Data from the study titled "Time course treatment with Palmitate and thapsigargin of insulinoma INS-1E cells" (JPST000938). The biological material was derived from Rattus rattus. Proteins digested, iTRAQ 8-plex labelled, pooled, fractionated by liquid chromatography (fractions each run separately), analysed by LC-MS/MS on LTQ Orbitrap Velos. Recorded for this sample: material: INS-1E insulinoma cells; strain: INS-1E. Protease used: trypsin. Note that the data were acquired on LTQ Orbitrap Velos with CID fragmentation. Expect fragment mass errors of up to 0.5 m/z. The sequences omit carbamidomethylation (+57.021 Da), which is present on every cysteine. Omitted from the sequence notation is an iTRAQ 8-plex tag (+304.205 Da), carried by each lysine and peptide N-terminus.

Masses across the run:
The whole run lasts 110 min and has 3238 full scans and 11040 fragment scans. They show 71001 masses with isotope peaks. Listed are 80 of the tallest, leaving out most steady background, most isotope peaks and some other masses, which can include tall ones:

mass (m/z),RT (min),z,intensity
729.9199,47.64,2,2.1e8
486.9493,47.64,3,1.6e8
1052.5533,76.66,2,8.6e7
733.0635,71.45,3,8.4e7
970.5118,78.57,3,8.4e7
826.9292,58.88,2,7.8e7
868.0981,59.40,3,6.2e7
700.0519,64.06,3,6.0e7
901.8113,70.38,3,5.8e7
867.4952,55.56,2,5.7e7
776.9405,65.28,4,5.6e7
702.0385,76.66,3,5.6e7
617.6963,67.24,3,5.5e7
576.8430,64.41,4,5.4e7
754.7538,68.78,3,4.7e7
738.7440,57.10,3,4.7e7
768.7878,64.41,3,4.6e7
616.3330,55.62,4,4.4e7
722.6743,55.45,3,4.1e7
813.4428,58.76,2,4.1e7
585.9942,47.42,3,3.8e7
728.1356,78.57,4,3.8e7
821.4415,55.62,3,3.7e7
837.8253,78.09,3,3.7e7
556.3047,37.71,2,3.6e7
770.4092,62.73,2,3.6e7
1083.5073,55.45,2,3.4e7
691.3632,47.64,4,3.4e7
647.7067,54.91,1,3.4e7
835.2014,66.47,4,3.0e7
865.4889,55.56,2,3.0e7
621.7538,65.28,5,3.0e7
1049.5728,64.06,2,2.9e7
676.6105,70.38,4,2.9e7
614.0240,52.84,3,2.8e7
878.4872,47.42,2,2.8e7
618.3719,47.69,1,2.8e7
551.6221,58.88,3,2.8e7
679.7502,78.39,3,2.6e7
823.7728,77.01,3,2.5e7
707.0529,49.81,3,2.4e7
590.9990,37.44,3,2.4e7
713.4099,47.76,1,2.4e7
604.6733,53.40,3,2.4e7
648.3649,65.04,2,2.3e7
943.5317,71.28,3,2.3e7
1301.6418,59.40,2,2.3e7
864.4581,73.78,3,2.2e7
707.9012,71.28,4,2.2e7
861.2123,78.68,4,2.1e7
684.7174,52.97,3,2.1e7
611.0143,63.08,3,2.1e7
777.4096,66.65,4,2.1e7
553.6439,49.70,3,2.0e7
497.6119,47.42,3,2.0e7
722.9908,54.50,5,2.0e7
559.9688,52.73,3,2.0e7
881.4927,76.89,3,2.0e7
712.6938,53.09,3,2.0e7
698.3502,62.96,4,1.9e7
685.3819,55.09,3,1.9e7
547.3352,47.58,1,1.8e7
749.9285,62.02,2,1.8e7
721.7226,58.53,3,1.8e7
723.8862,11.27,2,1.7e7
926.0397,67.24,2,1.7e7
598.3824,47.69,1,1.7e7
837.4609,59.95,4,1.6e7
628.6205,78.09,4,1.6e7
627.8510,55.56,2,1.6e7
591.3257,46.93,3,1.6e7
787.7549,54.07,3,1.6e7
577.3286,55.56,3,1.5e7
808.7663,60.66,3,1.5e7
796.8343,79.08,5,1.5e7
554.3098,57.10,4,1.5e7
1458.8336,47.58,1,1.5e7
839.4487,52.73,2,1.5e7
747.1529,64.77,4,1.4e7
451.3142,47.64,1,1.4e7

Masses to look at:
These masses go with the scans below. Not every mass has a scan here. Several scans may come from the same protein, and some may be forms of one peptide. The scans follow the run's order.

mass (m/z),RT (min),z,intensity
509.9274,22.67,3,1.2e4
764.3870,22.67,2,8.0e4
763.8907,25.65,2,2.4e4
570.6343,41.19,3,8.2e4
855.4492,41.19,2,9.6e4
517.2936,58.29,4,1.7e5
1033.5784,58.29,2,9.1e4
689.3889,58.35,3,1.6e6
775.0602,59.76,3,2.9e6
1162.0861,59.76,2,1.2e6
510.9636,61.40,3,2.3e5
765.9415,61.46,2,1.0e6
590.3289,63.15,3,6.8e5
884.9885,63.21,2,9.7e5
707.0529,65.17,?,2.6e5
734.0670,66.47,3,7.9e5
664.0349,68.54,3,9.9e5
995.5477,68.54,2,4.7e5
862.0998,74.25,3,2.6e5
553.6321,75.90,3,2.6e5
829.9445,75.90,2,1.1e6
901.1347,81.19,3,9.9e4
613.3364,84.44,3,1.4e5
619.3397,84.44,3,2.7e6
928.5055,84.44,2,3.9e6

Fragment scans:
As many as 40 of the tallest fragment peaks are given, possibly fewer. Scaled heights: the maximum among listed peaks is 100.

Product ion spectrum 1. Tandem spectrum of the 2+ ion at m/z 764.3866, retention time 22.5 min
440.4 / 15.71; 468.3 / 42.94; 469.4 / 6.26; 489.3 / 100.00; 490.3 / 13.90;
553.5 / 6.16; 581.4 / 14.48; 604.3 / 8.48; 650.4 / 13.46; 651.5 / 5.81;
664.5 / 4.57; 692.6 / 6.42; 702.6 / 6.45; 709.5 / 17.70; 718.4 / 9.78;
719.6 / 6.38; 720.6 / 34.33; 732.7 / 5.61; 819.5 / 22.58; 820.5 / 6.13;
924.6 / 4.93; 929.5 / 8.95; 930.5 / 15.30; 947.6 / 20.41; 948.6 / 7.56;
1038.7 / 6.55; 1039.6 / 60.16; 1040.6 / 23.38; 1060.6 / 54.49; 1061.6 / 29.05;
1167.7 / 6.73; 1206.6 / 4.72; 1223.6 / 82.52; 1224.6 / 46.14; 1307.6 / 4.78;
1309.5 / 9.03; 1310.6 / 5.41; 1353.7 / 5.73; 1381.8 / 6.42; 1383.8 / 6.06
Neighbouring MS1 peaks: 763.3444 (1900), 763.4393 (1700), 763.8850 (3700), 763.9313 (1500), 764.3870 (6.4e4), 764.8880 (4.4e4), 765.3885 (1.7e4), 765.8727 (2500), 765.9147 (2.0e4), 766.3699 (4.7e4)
Call: YLQTNDGAGER
Conf.: 99%
Source protein: EMAP like 6 (Eml6, A0ABK0LRF1, Rattus norvegicus)
Marked peaks:
y5 489.3
y6 604.3
y7 718.4
y8 819.5
y9 947.6
y10 1060.6
b1 468.3
b2 581.4
b3 709.5
b5 924.6
b6 1039.6
b8 1167.7
b10 1353.7
y9-H2O 929.5
y9-NH3 930.5
b3-NH3 692.6
b9-H2O 1206.6
a1 440.4
a2 553.5
b1 13C 469.4
y5 13C 490.3
y8 13C 820.5
y9 13C 948.6
b6 13C 1040.6
y10 13C 1061.6

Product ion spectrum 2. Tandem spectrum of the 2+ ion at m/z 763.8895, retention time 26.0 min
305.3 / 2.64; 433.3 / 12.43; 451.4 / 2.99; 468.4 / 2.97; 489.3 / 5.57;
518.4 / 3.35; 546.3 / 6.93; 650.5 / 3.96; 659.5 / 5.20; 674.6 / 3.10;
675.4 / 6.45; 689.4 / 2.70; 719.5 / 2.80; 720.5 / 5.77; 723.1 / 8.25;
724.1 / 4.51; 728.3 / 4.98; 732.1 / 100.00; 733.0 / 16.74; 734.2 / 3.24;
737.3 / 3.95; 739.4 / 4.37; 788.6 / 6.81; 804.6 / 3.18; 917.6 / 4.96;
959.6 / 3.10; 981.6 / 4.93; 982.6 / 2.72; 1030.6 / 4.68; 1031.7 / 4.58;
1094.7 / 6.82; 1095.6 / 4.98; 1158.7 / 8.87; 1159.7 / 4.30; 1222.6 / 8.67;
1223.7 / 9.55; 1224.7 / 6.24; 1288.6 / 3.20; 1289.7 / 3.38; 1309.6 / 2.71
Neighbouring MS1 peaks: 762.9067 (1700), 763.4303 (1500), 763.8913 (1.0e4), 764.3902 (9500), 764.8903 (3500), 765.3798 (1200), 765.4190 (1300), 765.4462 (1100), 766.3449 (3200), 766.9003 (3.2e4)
Call: QILESM(+15.99)QSDR
Conf.: 90%
Source protein: Golgin subfamily A member 2 (Golga2, Q62839, Rattus norvegicus)
Marked peaks:
y6 739.4
y8 981.6
y9 1094.7
b1 433.3
b2 546.3
b3 659.5
b4 788.6
a2 518.4
y8 13C 982.6
y9 13C 1095.6

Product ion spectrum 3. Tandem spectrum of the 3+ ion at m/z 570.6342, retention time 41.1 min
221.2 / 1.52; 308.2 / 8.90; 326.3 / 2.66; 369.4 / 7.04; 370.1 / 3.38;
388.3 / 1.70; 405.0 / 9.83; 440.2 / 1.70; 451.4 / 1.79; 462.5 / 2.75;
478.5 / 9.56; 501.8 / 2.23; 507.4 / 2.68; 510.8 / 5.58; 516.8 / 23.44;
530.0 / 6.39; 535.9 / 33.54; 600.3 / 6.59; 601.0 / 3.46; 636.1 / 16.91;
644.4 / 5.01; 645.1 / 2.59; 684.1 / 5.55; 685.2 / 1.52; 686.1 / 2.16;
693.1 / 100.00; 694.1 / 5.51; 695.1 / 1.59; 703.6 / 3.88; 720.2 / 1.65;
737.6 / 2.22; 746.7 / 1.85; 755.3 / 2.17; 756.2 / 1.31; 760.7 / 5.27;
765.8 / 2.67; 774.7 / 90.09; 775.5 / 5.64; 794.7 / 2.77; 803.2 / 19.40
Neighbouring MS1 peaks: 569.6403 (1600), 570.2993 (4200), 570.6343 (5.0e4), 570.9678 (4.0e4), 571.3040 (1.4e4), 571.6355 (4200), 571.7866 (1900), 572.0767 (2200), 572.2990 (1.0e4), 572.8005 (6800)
Call: KAFDEANYGS
Conf.: 99%
Source protein: Transcription initiation factor TFIID subunit 13 (Taf13, A0A9K3Y8H1, Rattus norvegicus)
Marked peaks:
y3 326.3
y7 755.3
b1 737.6
b2 2+ 405.0
b3 2+ 478.5
b4 2+ 535.9
b5 2+ 600.3
b6 2+ 636.1
b7 2+ 693.1
b8 2+ 774.7
b9 2+ 803.2
y3-H2O 308.2
y7 13C 756.2

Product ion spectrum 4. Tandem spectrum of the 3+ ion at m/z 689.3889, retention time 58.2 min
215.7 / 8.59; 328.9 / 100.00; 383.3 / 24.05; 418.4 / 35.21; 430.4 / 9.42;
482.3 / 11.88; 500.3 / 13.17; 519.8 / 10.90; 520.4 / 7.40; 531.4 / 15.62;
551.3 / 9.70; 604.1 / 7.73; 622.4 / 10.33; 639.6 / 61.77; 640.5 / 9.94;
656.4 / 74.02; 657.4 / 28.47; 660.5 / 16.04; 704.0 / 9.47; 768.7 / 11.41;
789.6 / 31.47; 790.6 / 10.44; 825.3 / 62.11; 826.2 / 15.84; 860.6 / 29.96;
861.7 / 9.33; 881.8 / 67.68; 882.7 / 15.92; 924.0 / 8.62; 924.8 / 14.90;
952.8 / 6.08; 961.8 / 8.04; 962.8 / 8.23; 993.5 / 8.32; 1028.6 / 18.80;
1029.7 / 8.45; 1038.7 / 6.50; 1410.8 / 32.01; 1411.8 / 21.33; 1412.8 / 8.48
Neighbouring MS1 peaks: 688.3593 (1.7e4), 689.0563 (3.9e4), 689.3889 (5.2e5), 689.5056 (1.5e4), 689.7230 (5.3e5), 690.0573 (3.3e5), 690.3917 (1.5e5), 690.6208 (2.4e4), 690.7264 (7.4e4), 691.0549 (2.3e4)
Call: IIEEAPAPGIDPEVRR
Conf.: 99%
Source protein: Methylcrotonoyl-CoA carboxylase subunit alpha, mitochondrial (Mccc1, Q5I0C3, Rattus norvegicus)
Marked peaks:
y3 430.4
y3 2+ 215.7
y5 656.4
y5 2+ 328.9
y9 1038.7
y9 2+ 519.8
y11 2+ 604.1
y12 2+ 639.6
y13 2+ 704.0
y14 2+ 768.7
y15 2+ 825.3
b1 418.4
b2 531.4
b3 660.5
b4 789.6
b5 860.6
b7 1028.6
b11 1410.8
y5 13C 657.4
b4 13C 790.6
b5 13C 861.7
b7 13C 1029.7
b11 13C 1411.8

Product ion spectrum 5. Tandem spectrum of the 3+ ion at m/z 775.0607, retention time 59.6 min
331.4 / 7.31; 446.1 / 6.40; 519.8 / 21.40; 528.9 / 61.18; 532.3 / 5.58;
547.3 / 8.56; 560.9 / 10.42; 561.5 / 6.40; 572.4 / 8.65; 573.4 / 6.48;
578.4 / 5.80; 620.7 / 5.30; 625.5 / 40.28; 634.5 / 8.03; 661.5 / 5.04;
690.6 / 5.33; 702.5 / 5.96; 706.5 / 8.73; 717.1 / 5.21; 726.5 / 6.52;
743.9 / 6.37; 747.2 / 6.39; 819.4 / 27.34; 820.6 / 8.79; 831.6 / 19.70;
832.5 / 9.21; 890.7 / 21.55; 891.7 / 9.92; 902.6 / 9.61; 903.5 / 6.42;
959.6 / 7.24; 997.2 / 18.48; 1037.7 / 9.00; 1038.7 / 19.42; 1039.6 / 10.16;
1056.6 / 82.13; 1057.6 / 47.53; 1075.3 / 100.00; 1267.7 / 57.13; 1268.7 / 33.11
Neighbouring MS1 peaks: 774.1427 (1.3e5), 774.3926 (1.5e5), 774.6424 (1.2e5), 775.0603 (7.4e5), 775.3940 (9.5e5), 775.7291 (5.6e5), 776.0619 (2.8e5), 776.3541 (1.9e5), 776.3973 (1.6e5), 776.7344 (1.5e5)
Call: CIGAIAM(+15.99)TEPGAGSDLQGVR
Conf.: 99%
Source protein: Long-chain specific acyl-CoA dehydrogenase, mitochondrial (Acadl, P15650, Rattus norvegicus)
Marked peaks:
y3 331.4
y5 572.4
y8 831.6
y9 902.6
y10 959.6
y11 1056.6
y11 2+ 528.9
b2 578.4
b4 706.5
b6 890.7
b7 1037.7
b9 1267.7
b9 2+ 634.5
b12 2+ 747.2
b17 2+ 997.2
b19 2+ 1075.3
y11-H2O 1038.7
y15-H2O 2+ 743.9
b11-H2O 2+ 702.5
y8 13C 832.5
b6 13C 891.7
y9 13C 903.5
y11-H2O 13C 1039.6
y11 13C 1057.6
b9 13C 1268.7

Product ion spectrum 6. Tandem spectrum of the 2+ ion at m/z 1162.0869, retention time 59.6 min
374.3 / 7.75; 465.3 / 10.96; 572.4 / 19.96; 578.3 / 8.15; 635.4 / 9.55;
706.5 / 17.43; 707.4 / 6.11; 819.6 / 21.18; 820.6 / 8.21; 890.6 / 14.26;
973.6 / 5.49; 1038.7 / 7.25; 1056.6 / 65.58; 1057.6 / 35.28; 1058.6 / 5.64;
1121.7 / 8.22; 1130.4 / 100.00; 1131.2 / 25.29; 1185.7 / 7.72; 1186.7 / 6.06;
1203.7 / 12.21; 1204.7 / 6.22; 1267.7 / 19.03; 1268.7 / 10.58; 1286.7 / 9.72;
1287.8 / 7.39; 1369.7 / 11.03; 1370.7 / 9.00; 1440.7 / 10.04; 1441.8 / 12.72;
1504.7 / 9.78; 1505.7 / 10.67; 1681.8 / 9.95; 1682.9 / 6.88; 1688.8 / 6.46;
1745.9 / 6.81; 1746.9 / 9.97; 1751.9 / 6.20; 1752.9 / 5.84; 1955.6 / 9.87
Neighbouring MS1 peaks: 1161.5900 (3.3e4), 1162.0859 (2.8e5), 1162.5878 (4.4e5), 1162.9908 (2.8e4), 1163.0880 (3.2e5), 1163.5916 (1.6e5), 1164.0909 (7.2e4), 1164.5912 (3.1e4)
Same neutral mass as scan 5, in a different charge state and at about the same time. The peaks in common include that scan's b2, b4, b6, b9, y5 and y11.
Call: CIGAIAM(+15.99)TEPGAGSDLQGVR
Conf.: 99%
Source protein: Long-chain specific acyl-CoA dehydrogenase, mitochondrial (Acadl, P15650, Rattus norvegicus)
Marked peaks:
y5 572.4
y11 1056.6
y12 1185.7
y13 1286.7
y15 1504.7
y17 1688.8
y18 1745.9
b1 465.3
b2 578.3
b3 635.4
b4 706.5
b5 819.6
b6 890.6
b9 1267.7
b15 1751.9
y11-H2O 1038.7
b4 13C 707.4
b5 13C 820.6
y11 13C 1057.6
y12 13C 1186.7
y13 13C 1287.8
y15 13C 1505.7
b15 13C 1752.9

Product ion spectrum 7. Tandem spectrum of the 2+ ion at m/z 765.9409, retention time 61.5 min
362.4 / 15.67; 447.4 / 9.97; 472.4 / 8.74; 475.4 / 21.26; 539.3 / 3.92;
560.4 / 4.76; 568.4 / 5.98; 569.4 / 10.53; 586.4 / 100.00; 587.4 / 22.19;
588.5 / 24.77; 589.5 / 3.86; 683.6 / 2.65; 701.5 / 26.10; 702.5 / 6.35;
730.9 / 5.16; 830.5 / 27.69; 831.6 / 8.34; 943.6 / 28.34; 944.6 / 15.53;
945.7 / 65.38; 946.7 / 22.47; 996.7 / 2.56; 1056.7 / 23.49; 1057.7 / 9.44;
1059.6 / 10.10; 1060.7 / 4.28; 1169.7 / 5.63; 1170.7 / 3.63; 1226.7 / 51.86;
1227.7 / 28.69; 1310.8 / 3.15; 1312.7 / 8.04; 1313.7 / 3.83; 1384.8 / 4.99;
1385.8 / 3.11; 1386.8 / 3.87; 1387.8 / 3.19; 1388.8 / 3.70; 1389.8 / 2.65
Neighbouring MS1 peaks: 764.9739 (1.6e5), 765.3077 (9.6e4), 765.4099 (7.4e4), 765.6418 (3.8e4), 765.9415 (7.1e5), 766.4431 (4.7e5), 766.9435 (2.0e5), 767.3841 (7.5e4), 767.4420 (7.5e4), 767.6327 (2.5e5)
Call: GLLLEDNPSIR
Conf.: 99%
Source protein: EMAP like 6 (Eml6, A0ABK0LRF1, Rattus norvegicus)
Marked peaks:
y4 472.4
y5 586.4
y8 943.6
y9 1056.7
y10 1169.7
b1 362.4
b2 475.4
b3 588.5
b6 945.7
b7 1059.6
y5-H2O 568.4
y5-NH3 569.4
b4-H2O 683.6
b9-NH3 1226.7
a2 447.4
a3 560.4
b4 or y6 701.5
y7 or b5 830.5
y5 13C 587.4
b3 13C 589.5
y8 13C 944.6
b6 13C 946.7
y9 13C 1057.7
b7 13C 1060.7
y10 13C 1170.7
b9-NH3 13C 1227.7

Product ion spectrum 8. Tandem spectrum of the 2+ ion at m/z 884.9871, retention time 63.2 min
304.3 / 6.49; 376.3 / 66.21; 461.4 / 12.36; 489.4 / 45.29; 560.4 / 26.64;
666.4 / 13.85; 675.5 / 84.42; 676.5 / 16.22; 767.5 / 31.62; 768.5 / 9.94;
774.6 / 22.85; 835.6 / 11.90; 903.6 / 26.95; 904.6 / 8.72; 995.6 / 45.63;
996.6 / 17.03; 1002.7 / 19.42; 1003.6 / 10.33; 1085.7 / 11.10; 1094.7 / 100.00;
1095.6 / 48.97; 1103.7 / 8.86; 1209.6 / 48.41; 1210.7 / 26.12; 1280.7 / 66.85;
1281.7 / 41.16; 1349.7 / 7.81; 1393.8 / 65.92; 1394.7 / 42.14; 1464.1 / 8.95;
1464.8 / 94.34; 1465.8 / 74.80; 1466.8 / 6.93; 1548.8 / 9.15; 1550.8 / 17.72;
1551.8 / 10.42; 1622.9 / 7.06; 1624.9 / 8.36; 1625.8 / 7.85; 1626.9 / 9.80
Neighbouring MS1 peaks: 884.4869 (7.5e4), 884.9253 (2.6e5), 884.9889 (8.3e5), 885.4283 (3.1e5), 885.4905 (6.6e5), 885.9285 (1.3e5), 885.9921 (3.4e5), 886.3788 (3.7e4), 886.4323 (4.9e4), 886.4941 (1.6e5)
Call: ALADVEVTYTVQR
Conf.: 99%
Source protein: Thimet oligopeptidase (Thop1, P24155, Rattus norvegicus)
Marked peaks:
y5 666.4
y6 767.5
y8 995.6
y9 1094.7
y10 1209.6
y11 1280.7
y12 1393.8
b1 376.3
b2 489.4
b3 560.4
b4 675.5
b5 774.6
b6 903.6
b7 1002.7
b8 1103.7
b8-H2O 1085.7
b10-H2O 1349.7
a2 461.4
b4 13C 676.5
y6 13C 768.5
b6 13C 904.6
y8 13C 996.6
b7 13C 1003.6
y9 13C 1095.6
y10 13C 1210.7
y11 13C 1281.7
y12 13C 1394.7

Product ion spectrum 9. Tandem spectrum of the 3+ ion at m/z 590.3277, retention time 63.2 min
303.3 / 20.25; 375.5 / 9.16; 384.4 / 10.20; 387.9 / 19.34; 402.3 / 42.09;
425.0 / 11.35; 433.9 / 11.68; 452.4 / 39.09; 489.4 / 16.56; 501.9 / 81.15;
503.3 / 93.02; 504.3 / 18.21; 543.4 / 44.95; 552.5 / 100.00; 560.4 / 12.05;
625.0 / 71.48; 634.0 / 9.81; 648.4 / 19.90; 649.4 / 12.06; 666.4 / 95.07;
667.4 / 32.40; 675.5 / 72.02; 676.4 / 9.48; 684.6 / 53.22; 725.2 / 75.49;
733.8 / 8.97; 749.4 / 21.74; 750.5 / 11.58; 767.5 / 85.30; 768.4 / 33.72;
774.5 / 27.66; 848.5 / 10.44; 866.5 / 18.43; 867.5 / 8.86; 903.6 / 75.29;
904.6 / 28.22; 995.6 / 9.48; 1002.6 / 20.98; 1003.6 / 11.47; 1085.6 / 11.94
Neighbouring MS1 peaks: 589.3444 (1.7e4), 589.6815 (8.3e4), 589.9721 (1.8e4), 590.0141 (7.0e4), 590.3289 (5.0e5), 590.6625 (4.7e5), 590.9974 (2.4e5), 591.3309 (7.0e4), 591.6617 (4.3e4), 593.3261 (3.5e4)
The same neutral mass as scan 8, in a different charge state and at about the same time. Recurring here: that scan's b3, b4, b5, b6, b7, y5, y6 and y8.
Call: ALADVEVTYTVQR
Conf.: 99%
Source protein: Thimet oligopeptidase (Thop1, P24155, Rattus norvegicus)
Marked peaks:
y2 303.3
y3 402.3
y4 503.3
y5 666.4
y6 767.5
y6 2+ 384.4
y7 866.5
y7 2+ 433.9
y8 995.6
b2 489.4
b3 560.4
b4 675.5
b5 774.5
b5 2+ 387.9
b6 903.6
b6 2+ 452.4
b7 1002.6
b7 2+ 501.9
b8 2+ 552.5
b9 2+ 634.0
b10 2+ 684.6
y5-H2O 648.4
y6-H2O 749.4
y6-H2O 2+ 375.5
y7-H2O 848.5
y7-H2O 2+ 425.0
b8-H2O 1085.6
b8-H2O 2+ 543.4
b9-H2O 2+ 625.0
b11-H2O 2+ 725.2
y4 13C 504.3
y5 13C 667.4
b4 13C 676.4
y6-H2O 13C 750.5
y6 13C 768.4
y7 13C 867.5
b6 13C 904.6
b7 13C 1003.6

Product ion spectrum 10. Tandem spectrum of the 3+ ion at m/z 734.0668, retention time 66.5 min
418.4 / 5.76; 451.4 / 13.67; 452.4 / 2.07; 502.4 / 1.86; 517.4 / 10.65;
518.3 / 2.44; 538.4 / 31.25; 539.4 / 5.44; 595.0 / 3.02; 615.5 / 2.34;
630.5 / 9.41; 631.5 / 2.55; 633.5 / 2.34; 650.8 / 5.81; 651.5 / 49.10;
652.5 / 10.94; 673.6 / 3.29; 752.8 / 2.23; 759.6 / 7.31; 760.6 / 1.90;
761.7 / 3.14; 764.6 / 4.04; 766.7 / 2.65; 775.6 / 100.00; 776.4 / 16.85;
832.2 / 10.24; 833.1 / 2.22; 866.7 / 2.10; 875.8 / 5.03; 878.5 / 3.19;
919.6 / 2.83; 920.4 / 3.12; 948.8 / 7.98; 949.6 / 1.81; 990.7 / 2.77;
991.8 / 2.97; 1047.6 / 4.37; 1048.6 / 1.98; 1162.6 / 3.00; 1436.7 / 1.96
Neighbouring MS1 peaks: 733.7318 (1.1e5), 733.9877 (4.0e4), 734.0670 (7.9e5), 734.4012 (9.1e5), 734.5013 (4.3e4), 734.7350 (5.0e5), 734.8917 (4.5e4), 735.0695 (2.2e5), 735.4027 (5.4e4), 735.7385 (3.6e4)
Call: LVIECGADCNILSK
Conf.: 99%
Source protein: M-phase phosphoprotein 8 (Mphosph8, Q7TP67, Rattus norvegicus)
Marked peaks:
y1 451.4
y2 538.4
y3 651.5
y4 764.6
y5 878.5
b1 418.4
b2 517.4
b3 630.5
b4 759.6
b5 919.6
b7 1047.6
b8 1162.6
b10 1436.7
b11 2+ 775.6
b12 2+ 832.2
b13 2+ 875.8
y3-H2O 633.5
b11-H2O 2+ 766.7
b13-H2O 2+ 866.7
y1 13C 452.4
b2 13C 518.3
y2 13C 539.4
b3 13C 631.5
y3 13C 652.5
b4 13C 760.6
b7 13C 1048.6

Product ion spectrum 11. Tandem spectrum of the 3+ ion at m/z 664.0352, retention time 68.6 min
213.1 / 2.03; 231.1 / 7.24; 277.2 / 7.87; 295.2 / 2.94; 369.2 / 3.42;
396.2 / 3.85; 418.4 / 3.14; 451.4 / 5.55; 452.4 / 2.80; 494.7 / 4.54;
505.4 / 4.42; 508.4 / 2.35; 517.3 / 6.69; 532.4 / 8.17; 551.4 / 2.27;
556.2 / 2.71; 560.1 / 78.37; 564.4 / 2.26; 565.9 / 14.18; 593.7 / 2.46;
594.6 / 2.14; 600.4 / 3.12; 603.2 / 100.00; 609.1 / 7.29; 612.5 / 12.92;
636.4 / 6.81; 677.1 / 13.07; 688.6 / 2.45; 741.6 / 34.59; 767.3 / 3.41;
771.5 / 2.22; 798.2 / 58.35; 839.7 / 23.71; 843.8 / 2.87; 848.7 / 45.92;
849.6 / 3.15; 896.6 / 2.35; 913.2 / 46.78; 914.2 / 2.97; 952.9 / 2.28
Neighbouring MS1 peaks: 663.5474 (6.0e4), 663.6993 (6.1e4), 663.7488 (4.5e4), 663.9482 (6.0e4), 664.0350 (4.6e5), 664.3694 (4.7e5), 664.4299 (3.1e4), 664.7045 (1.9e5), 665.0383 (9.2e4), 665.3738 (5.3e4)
Call: KSGGATIEELTEF
Conf.: 99%
Source protein: SON DNA and RNA binding protein (Son, A0A8I6A372, Rattus norvegicus)
Marked peaks:
y2 295.2
y3 396.2
y6 767.3
b1 2+ 369.2
b5 2+ 505.4
b7 2+ 612.5
b8 2+ 677.1
b9 2+ 741.6
b10 2+ 798.2
b11 2+ 848.7
b12 2+ 913.2
y2-H2O 277.2
b11-H2O 2+ 839.7

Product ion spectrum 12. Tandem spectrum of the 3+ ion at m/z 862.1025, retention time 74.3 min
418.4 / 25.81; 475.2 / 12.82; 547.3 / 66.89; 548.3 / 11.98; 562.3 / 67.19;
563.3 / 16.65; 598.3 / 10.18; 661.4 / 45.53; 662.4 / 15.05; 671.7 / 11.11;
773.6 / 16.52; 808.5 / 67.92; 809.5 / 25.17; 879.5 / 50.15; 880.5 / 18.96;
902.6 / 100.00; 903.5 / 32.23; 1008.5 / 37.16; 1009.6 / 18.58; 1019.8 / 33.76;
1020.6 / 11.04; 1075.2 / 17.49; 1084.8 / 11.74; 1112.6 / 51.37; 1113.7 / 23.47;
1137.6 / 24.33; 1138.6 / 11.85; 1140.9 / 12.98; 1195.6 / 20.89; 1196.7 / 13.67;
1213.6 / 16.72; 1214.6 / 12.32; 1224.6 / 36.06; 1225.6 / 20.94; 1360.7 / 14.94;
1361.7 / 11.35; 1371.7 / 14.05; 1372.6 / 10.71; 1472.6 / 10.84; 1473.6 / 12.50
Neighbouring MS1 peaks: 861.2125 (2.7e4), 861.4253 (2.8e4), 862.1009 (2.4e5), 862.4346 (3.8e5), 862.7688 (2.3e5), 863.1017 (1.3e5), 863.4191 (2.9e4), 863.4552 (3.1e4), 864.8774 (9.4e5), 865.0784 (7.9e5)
Call: IEPEEPITFSEEAFVSHYR
Conf.: 99%
Source protein: DENN domain containing 1A (Dennd1a, A0ABK0LPF5, Rattus norvegicus)
Marked peaks:
y3 475.2
y4 562.3
y5 661.4
y6 808.5
y7 879.5
y8 1008.5
y9 1137.6
y10 1224.6
y11 1371.7
y12 1472.6
y17 2+ 1019.8
b1 418.4
b2 547.3
b4 773.6
b5 902.6
b7 1112.6
b8 1213.6
b9 1360.7
y18-H2O 2+ 1075.2
b8-H2O 1195.6
b2 13C 548.3
y4 13C 563.3
y5 13C 662.4
y6 13C 809.5
y7 13C 880.5
b5 13C 903.5
y8 13C 1009.6
b7 13C 1113.7
y9 13C 1138.6
b8-H2O 13C 1196.7
b8 13C 1214.6
y10 13C 1225.6
b9 13C 1361.7
y11 13C 1372.6

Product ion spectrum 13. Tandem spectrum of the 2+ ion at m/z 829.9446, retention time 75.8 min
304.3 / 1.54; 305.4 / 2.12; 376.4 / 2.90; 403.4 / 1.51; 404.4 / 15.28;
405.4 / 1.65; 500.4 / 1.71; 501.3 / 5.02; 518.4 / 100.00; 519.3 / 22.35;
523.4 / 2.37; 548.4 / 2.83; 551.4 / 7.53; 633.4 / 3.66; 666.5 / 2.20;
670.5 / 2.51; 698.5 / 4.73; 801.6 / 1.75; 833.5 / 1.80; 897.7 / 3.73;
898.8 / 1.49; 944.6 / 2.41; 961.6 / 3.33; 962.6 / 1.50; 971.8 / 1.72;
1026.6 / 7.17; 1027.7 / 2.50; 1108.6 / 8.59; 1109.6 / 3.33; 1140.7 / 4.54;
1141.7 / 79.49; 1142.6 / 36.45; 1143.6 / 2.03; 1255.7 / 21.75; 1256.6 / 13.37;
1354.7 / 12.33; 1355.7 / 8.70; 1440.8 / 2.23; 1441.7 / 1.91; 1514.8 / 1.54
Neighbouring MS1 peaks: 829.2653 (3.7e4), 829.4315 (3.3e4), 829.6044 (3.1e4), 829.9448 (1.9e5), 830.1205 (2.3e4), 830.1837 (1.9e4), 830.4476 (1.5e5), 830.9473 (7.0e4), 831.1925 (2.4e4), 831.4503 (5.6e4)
Call: VFFQAEDPFVR
Conf.: 99%
Source protein: Activator of basal transcription 1 (Abt1, Q4KLM5, Rattus norvegicus)
Marked peaks:
y4 518.4
y5 633.4
y7 833.5
y8 961.6
y9 1108.6
y10 1255.7
b1 404.4
b2 551.4
b3 698.5
b5 897.7
b6 1026.6
b7 1141.7
y3-H2O 403.4
y4-H2O 500.4
y4-NH3 501.3
y8-NH3 944.6
a1 376.4
a2 523.4
a3 670.5
b1 13C 405.4
y4 13C 519.3
b5 13C 898.8
y8 13C 962.6
b6 13C 1027.7
y9 13C 1109.6
b7 13C 1142.6
y10 13C 1256.6

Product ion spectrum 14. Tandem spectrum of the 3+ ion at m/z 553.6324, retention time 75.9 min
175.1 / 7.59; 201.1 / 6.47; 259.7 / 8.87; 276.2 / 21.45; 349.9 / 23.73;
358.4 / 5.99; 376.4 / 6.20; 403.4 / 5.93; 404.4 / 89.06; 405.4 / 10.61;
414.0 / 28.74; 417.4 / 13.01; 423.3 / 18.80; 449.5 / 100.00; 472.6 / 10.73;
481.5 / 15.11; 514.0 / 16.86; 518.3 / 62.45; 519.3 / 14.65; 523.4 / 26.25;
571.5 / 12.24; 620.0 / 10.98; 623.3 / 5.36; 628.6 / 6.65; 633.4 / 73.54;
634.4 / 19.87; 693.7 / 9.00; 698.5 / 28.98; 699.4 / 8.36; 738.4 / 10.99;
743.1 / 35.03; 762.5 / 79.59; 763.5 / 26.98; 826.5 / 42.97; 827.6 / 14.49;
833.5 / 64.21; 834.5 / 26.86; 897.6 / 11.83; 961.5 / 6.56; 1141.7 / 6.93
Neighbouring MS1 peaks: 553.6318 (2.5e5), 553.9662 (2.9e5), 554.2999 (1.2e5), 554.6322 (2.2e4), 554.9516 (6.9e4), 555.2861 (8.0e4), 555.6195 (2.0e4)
Same neutral mass as scan 13, in a different charge state and at about the same time. Shared peaks include scan 13's b1, b3, b5, b7, y4, y5, y7 and y8.
Call: VFFQAEDPFVR
Conf.: 99%
Source protein: Activator of basal transcription 1 (Abt1, Q4KLM5, Rattus norvegicus)
Marked peaks:
y1 175.1
y4 518.3
y4 2+ 259.7
y5 633.4
y6 762.5
y7 833.5
y7 2+ 417.4
y8 961.5
y8 2+ 481.5
y10 2+ 628.6
b1 404.4
b2 2+ 276.2
b3 698.5
b3 2+ 349.9
b4 826.5
b4 2+ 414.0
b5 897.6
b5 2+ 449.5
b6 2+ 514.0
b7 1141.7
b7 2+ 571.5
b9 2+ 693.7
b10 2+ 743.1
y3-H2O 403.4
y8-H2O 2+ 472.6
a1 376.4
a2 523.4
b1 13C 405.4
y4 13C 519.3
y5 13C 634.4
b3 13C 699.4
y6 13C 763.5
b4 13C 827.6
y7 13C 834.5

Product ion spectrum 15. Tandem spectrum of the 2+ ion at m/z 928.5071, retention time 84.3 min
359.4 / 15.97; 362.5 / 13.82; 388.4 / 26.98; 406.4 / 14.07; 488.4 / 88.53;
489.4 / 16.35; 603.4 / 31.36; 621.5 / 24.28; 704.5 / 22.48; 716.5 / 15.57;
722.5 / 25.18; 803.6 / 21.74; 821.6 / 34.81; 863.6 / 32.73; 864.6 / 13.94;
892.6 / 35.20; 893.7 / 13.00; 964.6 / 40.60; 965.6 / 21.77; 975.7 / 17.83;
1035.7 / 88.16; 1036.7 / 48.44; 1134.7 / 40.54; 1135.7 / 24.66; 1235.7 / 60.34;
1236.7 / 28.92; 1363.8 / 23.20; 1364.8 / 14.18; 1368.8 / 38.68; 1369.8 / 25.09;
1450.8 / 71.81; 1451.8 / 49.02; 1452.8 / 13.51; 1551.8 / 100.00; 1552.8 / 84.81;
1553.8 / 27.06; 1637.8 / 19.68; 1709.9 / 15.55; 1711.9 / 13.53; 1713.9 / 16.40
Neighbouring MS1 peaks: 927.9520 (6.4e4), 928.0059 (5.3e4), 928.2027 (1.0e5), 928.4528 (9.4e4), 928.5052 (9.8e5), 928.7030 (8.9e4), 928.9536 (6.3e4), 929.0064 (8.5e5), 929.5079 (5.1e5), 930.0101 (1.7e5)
Call: TSQTVATFLDELAR
Conf.: 99%
Source protein: Thimet oligopeptidase (Thop1, P24155, Rattus norvegicus)
Marked peaks:
y3 359.4
y4 488.4
y5 603.4
y6 716.5
y7 863.6
y8 964.6
y9 1035.7
y10 1134.7
y11 1235.7
y12 1363.8
y13 1450.8
b1 406.4
b3 621.5
b4 722.5
b5 821.6
b6 892.6
b10 1368.8
b4-H2O 704.5
b5-H2O 803.6
b7-H2O 975.7
y4 13C 489.4
b6 13C 893.7
y8 13C 965.6
y9 13C 1036.7
y10 13C 1135.7
y12 13C 1364.8
b10 13C 1369.8
y13 13C 1451.8

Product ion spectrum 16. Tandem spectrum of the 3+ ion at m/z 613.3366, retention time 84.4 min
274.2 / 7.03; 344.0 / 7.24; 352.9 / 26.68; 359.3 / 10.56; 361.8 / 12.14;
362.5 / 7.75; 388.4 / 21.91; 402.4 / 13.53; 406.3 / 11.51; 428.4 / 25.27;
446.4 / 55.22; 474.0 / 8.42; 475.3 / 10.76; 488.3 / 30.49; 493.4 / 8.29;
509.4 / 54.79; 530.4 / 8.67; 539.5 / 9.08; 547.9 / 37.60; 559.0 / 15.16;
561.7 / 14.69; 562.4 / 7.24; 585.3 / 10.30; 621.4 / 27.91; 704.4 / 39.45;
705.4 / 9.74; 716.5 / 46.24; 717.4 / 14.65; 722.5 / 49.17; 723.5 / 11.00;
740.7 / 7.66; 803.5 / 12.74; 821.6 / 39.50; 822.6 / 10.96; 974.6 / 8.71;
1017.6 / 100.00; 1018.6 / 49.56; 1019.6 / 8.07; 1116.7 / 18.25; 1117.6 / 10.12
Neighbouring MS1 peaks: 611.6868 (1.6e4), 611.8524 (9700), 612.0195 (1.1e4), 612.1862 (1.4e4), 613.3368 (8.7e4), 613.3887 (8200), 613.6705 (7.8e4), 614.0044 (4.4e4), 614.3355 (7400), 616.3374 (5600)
Relative to scan 15, this peptide measures about 18.01 Da lighter. The peaks in common include that scan's b1, b3, b4, b5, y3, y4 and y6. Shifted by that mass: that scan's y9 to 1017.6, y10 to 1116.7.
Call: TSQTVAT(-18.01)FLDELAR
Conf.: 85%
Source protein: Thimet oligopeptidase (Thop1, P24155, Rattus norvegicus)
Marked peaks:
y3 359.3
y4 488.3
y6 716.5
y8 2+ 474.0
y9 1017.6
y9 2+ 509.4
y10 1116.7
y10 2+ 559.0
b1 406.3
b2 493.4
b3 621.4
b4 722.5
b4 2+ 361.8
b5 821.6
b8 2+ 561.7
b11 2+ 740.7
y5-H2O 585.3
b2-H2O 475.3
b4-H2O 704.4
b5-H2O 803.5
y6 13C 717.4
b4 13C 723.5
b5 13C 822.6
y9 13C 1018.6
y10 13C 1117.6

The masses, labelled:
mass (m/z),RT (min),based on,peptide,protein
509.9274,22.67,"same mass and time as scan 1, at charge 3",YLQTNDGAGER,Eml6
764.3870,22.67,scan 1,YLQTNDGAGER,Eml6
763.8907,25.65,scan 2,QILESM(+15.99)QSDR,Golga2
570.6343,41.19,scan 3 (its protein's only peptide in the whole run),KAFDEANYGS,Taf13 (rests on one peptide)
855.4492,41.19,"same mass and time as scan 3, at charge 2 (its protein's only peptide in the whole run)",KAFDEANYGS,Taf13 (rests on one peptide)
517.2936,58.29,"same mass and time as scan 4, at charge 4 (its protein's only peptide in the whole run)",IIEEAPAPGIDPEVRR,Mccc1 (rests on one peptide)
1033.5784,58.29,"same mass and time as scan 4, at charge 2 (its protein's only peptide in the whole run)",IIEEAPAPGIDPEVRR,Mccc1 (rests on one peptide)
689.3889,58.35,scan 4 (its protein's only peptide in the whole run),IIEEAPAPGIDPEVRR,Mccc1 (rests on one peptide)
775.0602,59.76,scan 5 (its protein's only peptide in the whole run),CIGAIAM(+15.99)TEPGAGSDLQGVR,Acadl (rests on one peptide)
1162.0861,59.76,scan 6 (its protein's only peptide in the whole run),CIGAIAM(+15.99)TEPGAGSDLQGVR,Acadl (rests on one peptide)
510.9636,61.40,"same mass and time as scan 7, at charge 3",GLLLEDNPSIR,Eml6
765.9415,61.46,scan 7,GLLLEDNPSIR,Eml6
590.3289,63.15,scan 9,ALADVEVTYTVQR,Thop1
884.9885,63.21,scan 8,ALADVEVTYTVQR,Thop1
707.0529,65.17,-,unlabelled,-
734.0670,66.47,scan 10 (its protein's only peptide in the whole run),LVIECGADCNILSK,Mphosph8 (rests on one peptide)
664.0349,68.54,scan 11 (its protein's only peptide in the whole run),KSGGATIEELTEF,Son (rests on one peptide)
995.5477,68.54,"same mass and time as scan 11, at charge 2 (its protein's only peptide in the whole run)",KSGGATIEELTEF,Son (rests on one peptide)
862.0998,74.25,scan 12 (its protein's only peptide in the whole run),IEPEEPITFSEEAFVSHYR,Dennd1a (rests on one peptide)
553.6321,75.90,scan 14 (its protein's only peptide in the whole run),VFFQAEDPFVR,Abt1 (rests on one peptide)
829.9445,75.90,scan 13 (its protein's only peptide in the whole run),VFFQAEDPFVR,Abt1 (rests on one peptide)
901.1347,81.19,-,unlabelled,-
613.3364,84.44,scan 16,TSQTVAT(-18.01)FLDELAR,Thop1
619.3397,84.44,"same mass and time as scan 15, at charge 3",TSQTVATFLDELAR,Thop1
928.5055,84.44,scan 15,TSQTVATFLDELAR,Thop1

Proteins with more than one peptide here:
- Scans 1 and 7: 2 peptides of EMAP like 6 (Eml6, A0ABK0LRF1, Rattus norvegicus). These scans cover residues 465-475 and 952-962 of its 1966 residues.
- Scans 8, 9, 15 and 16: 2 peptides of Thimet oligopeptidase (Thop1, P24155, Rattus norvegicus). These scans cover residues 67-79 and 287-300 of its 687 residues.